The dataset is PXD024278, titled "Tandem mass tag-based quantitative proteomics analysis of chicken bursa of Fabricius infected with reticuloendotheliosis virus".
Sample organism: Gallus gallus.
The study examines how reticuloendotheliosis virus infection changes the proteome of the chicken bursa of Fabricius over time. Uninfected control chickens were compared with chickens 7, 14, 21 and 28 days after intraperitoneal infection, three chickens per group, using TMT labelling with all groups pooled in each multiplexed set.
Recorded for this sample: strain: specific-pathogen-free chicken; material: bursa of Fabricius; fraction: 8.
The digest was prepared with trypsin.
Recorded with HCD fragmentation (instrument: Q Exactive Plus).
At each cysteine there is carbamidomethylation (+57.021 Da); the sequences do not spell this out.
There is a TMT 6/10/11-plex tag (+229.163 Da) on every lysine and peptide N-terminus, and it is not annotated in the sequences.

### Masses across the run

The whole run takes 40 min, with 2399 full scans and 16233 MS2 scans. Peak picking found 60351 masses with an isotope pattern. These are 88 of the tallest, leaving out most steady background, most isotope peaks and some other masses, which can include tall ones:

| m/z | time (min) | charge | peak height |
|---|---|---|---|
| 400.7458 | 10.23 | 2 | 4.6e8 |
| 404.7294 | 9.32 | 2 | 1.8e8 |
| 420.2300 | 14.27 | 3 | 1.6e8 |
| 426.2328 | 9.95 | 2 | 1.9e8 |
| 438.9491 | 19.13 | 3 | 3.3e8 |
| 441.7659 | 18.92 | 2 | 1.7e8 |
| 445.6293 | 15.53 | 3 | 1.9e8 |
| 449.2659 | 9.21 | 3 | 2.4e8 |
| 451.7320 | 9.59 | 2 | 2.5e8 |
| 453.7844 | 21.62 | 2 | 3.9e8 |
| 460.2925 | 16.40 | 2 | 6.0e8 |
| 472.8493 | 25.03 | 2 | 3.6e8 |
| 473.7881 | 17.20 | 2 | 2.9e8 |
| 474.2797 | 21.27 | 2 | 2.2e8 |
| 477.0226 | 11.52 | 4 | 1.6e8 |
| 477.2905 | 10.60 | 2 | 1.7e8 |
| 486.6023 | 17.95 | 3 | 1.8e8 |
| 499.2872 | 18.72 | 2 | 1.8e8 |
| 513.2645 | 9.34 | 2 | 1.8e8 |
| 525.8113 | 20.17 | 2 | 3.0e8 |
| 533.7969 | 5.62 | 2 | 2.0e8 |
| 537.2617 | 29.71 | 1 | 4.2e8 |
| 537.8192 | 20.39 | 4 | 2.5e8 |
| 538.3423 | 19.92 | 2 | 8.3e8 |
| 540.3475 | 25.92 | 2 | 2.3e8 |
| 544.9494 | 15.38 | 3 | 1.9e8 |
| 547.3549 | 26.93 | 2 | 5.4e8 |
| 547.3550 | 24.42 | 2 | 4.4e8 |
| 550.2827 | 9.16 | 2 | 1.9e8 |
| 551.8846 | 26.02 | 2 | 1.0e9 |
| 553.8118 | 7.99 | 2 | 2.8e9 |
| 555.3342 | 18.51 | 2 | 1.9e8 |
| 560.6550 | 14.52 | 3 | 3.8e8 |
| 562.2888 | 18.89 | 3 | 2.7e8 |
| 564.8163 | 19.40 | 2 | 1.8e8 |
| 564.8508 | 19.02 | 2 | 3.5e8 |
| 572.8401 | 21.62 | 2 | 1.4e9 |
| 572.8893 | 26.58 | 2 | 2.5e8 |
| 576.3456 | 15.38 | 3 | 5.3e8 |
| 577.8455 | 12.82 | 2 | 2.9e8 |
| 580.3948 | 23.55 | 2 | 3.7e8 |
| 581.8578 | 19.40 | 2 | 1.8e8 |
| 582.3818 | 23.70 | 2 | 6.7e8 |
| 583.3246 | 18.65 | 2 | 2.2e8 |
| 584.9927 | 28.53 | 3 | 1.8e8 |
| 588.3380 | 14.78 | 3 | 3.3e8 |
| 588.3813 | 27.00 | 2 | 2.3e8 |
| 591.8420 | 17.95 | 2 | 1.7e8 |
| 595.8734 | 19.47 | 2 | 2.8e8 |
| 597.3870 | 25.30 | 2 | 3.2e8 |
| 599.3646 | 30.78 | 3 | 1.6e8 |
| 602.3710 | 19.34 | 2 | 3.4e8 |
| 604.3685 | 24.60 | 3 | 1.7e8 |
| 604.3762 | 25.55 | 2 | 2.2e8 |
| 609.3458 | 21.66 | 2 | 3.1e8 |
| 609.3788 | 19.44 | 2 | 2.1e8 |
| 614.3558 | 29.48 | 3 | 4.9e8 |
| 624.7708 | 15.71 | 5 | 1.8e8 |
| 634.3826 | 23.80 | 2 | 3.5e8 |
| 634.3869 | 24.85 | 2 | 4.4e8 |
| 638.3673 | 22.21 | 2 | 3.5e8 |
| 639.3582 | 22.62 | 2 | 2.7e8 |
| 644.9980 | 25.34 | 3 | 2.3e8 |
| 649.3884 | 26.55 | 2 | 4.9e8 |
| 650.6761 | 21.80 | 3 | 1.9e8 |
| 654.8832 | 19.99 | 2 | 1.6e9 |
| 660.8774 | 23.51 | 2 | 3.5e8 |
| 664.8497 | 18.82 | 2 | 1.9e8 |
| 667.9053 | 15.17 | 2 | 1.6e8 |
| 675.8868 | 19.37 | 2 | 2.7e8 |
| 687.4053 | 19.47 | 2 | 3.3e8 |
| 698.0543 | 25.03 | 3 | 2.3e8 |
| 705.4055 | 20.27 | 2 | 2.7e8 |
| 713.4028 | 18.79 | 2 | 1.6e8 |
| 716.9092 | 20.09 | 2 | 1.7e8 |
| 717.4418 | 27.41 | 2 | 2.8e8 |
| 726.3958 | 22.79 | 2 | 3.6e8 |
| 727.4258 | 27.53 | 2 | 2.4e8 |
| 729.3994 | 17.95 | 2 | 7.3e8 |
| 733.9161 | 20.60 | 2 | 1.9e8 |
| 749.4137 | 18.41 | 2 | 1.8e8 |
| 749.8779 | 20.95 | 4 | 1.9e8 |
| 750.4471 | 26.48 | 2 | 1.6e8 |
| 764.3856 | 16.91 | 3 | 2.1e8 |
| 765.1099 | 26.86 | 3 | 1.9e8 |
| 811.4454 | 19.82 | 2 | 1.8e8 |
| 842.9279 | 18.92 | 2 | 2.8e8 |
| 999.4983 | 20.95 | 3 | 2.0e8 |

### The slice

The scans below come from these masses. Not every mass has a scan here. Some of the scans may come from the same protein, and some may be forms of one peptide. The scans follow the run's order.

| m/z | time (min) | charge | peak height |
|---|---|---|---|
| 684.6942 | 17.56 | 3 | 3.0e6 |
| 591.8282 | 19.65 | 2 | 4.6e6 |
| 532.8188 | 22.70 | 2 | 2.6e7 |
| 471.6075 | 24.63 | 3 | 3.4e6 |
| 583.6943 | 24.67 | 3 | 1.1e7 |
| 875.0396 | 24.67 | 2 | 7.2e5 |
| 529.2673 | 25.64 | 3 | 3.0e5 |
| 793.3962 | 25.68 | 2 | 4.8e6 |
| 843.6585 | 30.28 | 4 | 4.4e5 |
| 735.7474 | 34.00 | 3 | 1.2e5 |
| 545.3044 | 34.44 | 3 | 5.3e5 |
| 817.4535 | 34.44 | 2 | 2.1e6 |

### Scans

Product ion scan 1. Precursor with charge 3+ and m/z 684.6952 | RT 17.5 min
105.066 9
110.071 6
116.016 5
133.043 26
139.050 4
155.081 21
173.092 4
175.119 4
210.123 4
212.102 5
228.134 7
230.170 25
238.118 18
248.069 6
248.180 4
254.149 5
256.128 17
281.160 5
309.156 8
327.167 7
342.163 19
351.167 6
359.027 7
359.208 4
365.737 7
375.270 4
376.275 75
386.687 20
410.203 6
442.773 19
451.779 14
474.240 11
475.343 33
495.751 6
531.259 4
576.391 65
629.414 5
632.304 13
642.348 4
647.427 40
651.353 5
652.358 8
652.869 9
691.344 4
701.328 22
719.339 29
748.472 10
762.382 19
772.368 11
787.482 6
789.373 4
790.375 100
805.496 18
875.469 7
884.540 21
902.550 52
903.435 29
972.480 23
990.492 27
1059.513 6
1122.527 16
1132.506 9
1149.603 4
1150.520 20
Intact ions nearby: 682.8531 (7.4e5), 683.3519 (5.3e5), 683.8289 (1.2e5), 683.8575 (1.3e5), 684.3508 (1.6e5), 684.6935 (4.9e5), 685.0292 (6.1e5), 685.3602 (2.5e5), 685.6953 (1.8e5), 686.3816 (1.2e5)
Labelled peaks: y1+ 376.275 | y2+ 475.343 | y3+ 576.391 | y4+ 647.427 | y5+ 748.472 | y6+ 805.496 | y7+ 902.550 | y7++ 451.779 | y9+ 1149.603 | b1+ 359.208 | b2+ 474.240 | b3+ 531.259 | b4+ 632.304 | b5+ 719.339 | b6+ 790.375 | b8+ 990.492 | b9+ 1150.520 | y4-H2O+ 629.414 | y5-H2O++ 365.737 | y6-H2O+ 787.482 | y7-H2O+ 884.540 | y7-H2O++ 442.773 | b5-H2O+ 701.328 | b6-H2O+ 772.368 | b8-H2O+ 972.480 | b9-H2O+ 1132.506 | a5+ 691.344 | a6+ 762.382 | a9+ 1122.527 | internal PG 155.081 | internal TA 173.092 | internal PGT-H2O 238.118 | internal SC 248.069 | internal PGT 256.128 | internal PGTA 327.167 | imm(C(cam)) 133.043 | intact tag 230.170
Hits:
#1 EN[Deamidated]GTSAISCPGTATVK: very strong

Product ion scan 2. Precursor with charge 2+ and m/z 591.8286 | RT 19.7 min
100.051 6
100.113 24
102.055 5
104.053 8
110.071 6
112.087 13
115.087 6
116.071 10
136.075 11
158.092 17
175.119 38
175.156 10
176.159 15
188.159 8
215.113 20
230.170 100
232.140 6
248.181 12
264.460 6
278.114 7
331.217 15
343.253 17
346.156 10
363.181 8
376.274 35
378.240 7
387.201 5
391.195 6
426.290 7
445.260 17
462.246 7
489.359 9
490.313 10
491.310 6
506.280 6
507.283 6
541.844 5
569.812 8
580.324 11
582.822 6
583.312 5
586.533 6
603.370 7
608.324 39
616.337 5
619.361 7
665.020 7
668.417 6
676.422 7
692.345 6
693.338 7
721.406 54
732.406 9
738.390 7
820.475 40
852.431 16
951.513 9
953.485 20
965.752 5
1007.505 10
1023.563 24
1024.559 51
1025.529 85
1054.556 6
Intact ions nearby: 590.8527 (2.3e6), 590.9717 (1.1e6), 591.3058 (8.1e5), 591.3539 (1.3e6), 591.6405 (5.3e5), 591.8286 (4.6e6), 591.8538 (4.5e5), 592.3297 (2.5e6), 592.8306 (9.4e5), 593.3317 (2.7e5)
Labelled peaks: y1+ 175.119 | y2+ 232.140 | y3+ 363.181 | y4+ 462.246 | y6+ 738.390 | y7+ 852.431 | b1+ 331.217 | b2+ 445.260 | b3+ 608.324 | b4+ 721.406 | b5+ 820.475 | b6+ 951.513 | y1-NH3+ 158.092 | y2-NH3+ 215.113 | y3-NH3+ 346.156 | a3+ 580.324 | p-H2O++ 582.822 | p-NH3++ 583.312 | internal NYL 391.195 | imm(M) 104.053 | imm(R-NH3) 112.087 | imm(Y) 136.075 | intact tag 230.170
Hits:
#1 TNYLVMGR: very strong

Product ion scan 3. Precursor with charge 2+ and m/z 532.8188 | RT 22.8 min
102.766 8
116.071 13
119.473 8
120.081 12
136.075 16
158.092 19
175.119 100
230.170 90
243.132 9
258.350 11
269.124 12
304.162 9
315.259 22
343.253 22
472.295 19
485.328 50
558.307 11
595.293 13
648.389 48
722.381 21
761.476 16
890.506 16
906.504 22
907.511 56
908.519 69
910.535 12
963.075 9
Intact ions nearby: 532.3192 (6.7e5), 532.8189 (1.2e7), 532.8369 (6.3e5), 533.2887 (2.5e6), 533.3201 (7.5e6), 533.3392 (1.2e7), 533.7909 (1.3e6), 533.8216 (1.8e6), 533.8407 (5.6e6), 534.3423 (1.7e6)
Labelled peaks: y1+ 175.119 | y2+ 304.162 | y6+ 722.381 | b1+ 343.253 | b3+ 485.328 | b4+ 648.389 | b5+ 761.476 | y1-NH3+ 158.092 | a1+ 315.259 | internal LE 243.132 | imm(Y) 136.075 | intact tag 230.170
Hits:
#1 LAAYLER: weak
#2 LAAYIER: very weak
The I/L forms fit the peaks equally well.

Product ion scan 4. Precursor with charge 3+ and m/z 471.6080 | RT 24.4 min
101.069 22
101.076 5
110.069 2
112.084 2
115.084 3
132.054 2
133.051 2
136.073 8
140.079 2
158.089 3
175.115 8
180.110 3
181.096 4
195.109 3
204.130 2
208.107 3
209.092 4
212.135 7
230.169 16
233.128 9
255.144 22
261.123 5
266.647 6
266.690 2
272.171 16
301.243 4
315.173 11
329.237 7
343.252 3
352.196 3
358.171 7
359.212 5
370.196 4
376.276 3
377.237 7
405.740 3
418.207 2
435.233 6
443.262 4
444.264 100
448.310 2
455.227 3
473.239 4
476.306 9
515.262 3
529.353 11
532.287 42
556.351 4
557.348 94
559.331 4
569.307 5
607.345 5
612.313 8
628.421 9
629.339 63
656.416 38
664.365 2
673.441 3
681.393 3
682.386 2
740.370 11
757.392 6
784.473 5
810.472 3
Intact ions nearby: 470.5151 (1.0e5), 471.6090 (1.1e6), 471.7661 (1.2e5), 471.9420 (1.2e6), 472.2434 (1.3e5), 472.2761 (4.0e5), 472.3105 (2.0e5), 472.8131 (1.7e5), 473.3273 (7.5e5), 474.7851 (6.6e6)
Labelled peaks: y2+ 272.171 | y3+ 435.233 | y4+ 532.287 | y4++ 266.647 | y5+ 629.339 | y5++ 315.173 | y6+ 757.392 | b1+ 329.237 | b2+ 444.264 | b3+ 557.348 | b4+ 656.416 | b5+ 784.473 | y2-NH3+ 255.144 | y3-NH3+ 418.207 | y4-NH3+ 515.262 | y5-NH3+ 612.313 | y6-NH3+ 740.370 | a1+ 301.243 | a3+ 529.353 | a4+ 628.421 | internal PY-CO 233.128 | internal PY 261.123 | internal PPYP 455.227 | imm(Y) 136.073 | intact tag 230.169
Hits:
#1 VDLVQPPYPR: very strong

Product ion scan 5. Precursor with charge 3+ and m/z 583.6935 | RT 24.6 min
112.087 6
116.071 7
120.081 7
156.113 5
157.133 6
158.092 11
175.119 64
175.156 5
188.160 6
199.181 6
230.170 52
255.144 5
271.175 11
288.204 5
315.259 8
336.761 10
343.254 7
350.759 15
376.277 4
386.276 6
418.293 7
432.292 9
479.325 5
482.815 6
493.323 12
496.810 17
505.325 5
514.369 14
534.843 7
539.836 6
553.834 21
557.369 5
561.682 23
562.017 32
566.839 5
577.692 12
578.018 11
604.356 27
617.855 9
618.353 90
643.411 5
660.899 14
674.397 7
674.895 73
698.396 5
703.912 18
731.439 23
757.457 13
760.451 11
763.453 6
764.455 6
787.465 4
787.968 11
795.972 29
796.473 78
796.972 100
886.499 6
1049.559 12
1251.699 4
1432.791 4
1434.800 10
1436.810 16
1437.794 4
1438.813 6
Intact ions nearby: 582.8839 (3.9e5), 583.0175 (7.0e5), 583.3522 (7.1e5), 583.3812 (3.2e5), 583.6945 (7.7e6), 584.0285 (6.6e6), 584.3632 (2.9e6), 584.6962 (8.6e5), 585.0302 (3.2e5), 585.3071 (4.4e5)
Labelled peaks: y1+ 175.119 | y2+ 288.204 | y4+ 514.369 | y5+ 643.411 | y6+ 757.457 | y7+ 886.499 | y8+ 1049.559 | y9++ 703.912 | b1+ 343.254 | b2++ 350.759 | b3++ 432.292 | b4++ 496.810 | b5++ 553.834 | b6++ 618.353 | b7++ 674.895 | b8++ 731.439 | y1-NH3+ 158.092 | y2-NH3+ 271.175 | a1+ 315.259 | p-H2O+++ 577.692 | p-NH3+++ 578.018 | imm(R-NH3) 112.087 | intact tag 230.170
Hits:
#1 LKYENELLLR: very strong

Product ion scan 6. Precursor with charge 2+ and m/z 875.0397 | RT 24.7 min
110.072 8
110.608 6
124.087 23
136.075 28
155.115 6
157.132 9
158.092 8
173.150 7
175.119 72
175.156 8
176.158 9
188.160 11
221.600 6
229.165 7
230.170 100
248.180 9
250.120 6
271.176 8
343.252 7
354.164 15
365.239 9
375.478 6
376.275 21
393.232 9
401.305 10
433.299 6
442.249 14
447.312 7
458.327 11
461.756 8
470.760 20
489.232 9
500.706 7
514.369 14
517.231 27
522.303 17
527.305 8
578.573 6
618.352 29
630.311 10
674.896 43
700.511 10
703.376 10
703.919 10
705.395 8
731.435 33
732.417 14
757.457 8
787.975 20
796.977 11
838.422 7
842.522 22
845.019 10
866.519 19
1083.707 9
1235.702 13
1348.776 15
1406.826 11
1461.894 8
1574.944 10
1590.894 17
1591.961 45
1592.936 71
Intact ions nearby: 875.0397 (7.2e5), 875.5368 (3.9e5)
The same neutral mass as scan 5, in a different charge state and at about the same time. Recurring here: scan 5's b1+, b6++, b7++, b8++, y1+, y4+, y6+ and y9++.
Labelled peaks: y1+ 175.119 | y4+ 514.369 | y6+ 757.457 | y9+ 1406.826 | y9++ 703.919 | b1+ 343.252 | b2+ 700.511 | b6+ 1235.702 | b6++ 618.352 | b7+ 1348.776 | b7++ 674.896 | b8+ 1461.894 | b8++ 731.435 | b9+ 1574.944 | b9++ 787.975 | y1-NH3+ 158.092 | y2-NH3+ 271.176 | p-NH3++ 866.519 | imm(Y) 136.075 | intact tag 230.170
Hits:
#1 LKYENELLLR: strong

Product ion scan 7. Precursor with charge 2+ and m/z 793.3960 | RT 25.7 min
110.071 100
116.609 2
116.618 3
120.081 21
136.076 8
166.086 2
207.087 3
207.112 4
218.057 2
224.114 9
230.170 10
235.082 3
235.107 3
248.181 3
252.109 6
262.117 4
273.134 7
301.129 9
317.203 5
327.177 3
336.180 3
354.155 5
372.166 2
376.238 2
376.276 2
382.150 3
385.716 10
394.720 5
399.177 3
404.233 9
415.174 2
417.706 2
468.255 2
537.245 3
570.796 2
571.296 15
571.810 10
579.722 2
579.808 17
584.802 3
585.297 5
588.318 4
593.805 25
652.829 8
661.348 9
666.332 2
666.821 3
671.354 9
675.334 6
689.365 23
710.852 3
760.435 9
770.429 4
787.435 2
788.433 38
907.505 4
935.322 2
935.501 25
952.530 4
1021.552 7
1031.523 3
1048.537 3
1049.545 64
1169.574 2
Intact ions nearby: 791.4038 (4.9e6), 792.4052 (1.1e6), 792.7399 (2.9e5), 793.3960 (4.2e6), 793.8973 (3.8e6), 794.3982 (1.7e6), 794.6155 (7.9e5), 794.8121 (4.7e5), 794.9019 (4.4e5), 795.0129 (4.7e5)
Labelled peaks: y1+ 166.086 | y4+ 537.245 | b1+ 317.203 | b2+ 404.233 | b4+ 588.318 | b5+ 689.365 | b6+ 788.433 | b7+ 935.501 | b8+ 1049.545 | b9++ 593.805 | b10++ 675.334 | b11++ 710.852 | b5-H2O+ 671.354 | b6-H2O+ 770.429 | b9-NH3+ 1169.574 | b9-H2O++ 584.802 | b9-NH3++ 585.297 | b10-H2O++ 666.332 | b10-NH3++ 666.821 | a2+ 376.238 | a6+ 760.435 | a7+ 907.505 | a8+ 1021.552 | internal YA-CO 207.112 | internal NH-CO 224.114 | internal YA 235.107 | internal NH 252.109 | internal FN 262.117 | internal HY-CO 273.134 | internal HY 301.129 | internal HYA 372.166 | internal FNH 399.177 | internal NHY 415.174 | imm(H) 110.071 | imm(F) 120.081 | imm(Y) 136.076 | intact tag 230.170
Hits:
#1 SSPSTVFNHYAF: very strong

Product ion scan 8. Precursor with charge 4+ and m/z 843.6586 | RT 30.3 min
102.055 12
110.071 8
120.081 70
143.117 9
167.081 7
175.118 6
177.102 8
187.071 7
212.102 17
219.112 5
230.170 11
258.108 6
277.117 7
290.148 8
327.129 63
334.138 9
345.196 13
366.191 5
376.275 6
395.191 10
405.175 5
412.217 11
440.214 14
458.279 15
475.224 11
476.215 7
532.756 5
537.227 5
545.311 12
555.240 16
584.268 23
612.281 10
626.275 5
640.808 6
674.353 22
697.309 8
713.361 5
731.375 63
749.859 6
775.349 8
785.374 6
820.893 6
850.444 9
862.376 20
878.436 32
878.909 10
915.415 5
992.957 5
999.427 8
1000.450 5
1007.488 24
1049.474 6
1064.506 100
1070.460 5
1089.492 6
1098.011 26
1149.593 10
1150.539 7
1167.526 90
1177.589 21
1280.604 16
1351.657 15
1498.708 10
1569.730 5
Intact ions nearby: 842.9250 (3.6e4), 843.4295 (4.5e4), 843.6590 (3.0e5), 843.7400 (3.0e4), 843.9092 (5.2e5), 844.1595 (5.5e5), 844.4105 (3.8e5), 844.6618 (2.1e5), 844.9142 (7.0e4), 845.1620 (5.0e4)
Labelled peaks: y1+ 175.118 | y4+ 475.224 | y5+ 612.281 | y6+ 775.349 | y7+ 862.376 | y8+ 999.427 | y10+ 1167.526 | y10++ 584.268 | y11+ 1280.604 | y11++ 640.808 | y12+ 1351.657 | y13+ 1498.708 | y13++ 749.859 | y14++ 785.374 | y15++ 820.893 | y20++ 1098.011 | b1+ 345.196 | b2+ 458.279 | b3+ 545.311 | b4+ 674.353 | b5+ 731.375 | b6+ 878.436 | b7+ 1007.488 | b8+ 1064.506 | b9+ 1177.589 | y20-NH3++ 1089.492 | b5-H2O+ 713.361 | a6+ 850.444 | a9+ 1149.593 | internal EG 187.071 | internal PN 212.102 | internal AF 219.112 | internal DAA 258.108 | internal FE 277.117 | internal AAF 290.148 | internal PND 327.129 | internal EGF 334.138 | internal DAAF 405.175 | internal IPND 440.214 | internal PNDID 555.240 | internal PNDIDA 626.275 | imm(E) 102.055 | imm(H) 110.071 | imm(F) 120.081 | intact tag 230.170
Hits:
#1 DISEGFEGIPNDIDAAFALPAHSYHGNER: very strong

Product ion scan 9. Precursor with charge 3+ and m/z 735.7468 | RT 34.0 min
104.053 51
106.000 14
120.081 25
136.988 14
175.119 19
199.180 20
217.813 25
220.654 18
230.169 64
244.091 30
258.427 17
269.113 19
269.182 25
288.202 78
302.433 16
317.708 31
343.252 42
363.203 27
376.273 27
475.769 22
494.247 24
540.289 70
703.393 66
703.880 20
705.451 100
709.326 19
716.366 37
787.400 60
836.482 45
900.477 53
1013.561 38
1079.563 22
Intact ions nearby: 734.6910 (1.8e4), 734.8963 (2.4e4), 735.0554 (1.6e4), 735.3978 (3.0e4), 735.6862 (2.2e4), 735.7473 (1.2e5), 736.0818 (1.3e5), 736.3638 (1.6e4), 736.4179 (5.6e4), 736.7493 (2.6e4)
Labelled peaks: y1+ 175.119 | y2+ 288.202 | y6+ 716.366 | y7+ 787.400 | y8+ 900.477 | y9+ 1013.561 | b1+ 343.252 | b5+ 705.451 | b6+ 836.482 | b8+ 1079.563 | internal NE 244.091 | internal PPPA 363.203 | imm(M) 104.053 | intact tag 230.169
Hits:
#1 IPPPAMNEIILAANQDIR: very strong

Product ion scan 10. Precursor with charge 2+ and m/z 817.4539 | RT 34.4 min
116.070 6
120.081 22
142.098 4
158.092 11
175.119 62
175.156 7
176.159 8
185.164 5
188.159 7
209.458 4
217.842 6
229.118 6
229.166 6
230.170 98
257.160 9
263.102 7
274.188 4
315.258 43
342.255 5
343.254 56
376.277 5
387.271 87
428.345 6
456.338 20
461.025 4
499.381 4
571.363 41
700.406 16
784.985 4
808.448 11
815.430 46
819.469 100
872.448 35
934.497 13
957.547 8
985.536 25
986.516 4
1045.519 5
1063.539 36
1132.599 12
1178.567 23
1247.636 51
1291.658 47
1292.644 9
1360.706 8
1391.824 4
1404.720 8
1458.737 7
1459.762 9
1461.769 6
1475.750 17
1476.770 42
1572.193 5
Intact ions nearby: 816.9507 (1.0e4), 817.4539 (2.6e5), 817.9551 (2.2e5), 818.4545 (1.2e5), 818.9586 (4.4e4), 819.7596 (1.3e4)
Labelled peaks: y1+ 175.119 | y2+ 274.188 | y3+ 387.271 | y7+ 819.469 | y8+ 934.497 | y9+ 1063.539 | y10+ 1178.567 | y11+ 1291.658 | b1+ 343.254 | b2+ 456.338 | b3+ 571.363 | b4+ 700.406 | b5+ 815.430 | b6+ 872.448 | b7+ 985.536 | b8+ 1132.599 | b9+ 1247.636 | b10+ 1360.706 | b11+ 1459.762 | y1-NH3+ 158.092 | y2-NH3+ 257.160 | y9-H2O+ 1045.519 | a1+ 315.258 | a2+ 428.345 | a7+ 957.547 | p-H2O++ 808.448 | internal ID 229.118 | internal FD 263.102 | imm(F) 120.081 | intact tag 230.170
Hits:
#1 IIDEDGLFDLVR: very strong

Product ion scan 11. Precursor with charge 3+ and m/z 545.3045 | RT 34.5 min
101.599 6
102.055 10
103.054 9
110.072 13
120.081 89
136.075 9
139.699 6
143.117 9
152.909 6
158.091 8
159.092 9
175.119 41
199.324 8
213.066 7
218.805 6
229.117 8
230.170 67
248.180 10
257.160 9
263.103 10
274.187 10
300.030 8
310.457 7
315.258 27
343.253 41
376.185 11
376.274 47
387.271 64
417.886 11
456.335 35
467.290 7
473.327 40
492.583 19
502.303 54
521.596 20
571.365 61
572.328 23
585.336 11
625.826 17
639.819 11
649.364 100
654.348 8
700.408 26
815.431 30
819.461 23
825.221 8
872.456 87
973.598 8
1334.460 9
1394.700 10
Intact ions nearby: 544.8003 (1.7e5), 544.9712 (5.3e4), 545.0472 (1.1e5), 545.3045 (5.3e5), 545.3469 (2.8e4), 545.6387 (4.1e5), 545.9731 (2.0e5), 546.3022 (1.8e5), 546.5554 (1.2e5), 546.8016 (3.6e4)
The same neutral mass as scan 10, in a different charge state and at about the same time. The peaks in common include scan 10's b3+, b4+, b5+, b6+, y1+, y2+, y3+ and y7+.
Labelled peaks: y1+ 175.119 | y2+ 274.187 | y3+ 387.271 | y4+ 502.303 | y5+ 649.364 | y7+ 819.461 | b1+ 343.253 | b2+ 456.335 | b3+ 571.365 | b4+ 700.408 | b5+ 815.431 | b6+ 872.456 | y1-NH3+ 158.091 | y2-NH3+ 257.160 | a1+ 315.258 | internal ID 229.117 | internal FD 263.103 | internal LFD 376.185 | imm(E) 102.055 | imm(F) 120.081 | intact tag 230.170
Hits:
#1 IIDEDGLFDLVR: very strong

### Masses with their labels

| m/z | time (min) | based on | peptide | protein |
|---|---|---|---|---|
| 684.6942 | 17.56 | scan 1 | EN[Deamidated]GTSAISCPGTATVK | RFC1 |
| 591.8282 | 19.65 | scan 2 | TNYLVMGR | RFC1 |
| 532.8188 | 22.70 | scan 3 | LAAYLER (only a guess) | KRT40 (or a close relative), if the peptide is right |
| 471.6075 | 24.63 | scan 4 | VDLVQPPYPR | VTN |
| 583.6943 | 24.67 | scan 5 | LKYENELLLR | KRT40 (or a close relative) |
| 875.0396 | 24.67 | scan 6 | LKYENELLLR | KRT40 (or a close relative) |
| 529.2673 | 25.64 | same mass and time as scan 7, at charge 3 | SSPSTVFNHYAF | VTN |
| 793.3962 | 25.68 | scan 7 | SSPSTVFNHYAF | VTN |
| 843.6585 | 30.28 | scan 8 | DISEGFEGIPNDIDAAFALPAHSYHGNER | VTN |
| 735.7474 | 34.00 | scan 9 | IPPPAMNEIILAANQDIR | RFC1 |
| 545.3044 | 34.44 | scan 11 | IIDEDGLFDLVR | RFC1 |
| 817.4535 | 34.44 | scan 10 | IIDEDGLFDLVR | RFC1 |

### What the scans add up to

- Scans 1, 2, 9, 10 and 11: 4 peptides of Replication factor C subunit 1 (RFC1, A0A8V0YSN6). These scans cover residues 137-152, 453-460, 477-488 and 801-818 of its 1158 residues.
- Scans 4, 7 and 8: 3 peptides of Vitronectin (VTN, O12945). These scans cover residues 240-268, 294-305 and 427-436 of its 453 residues.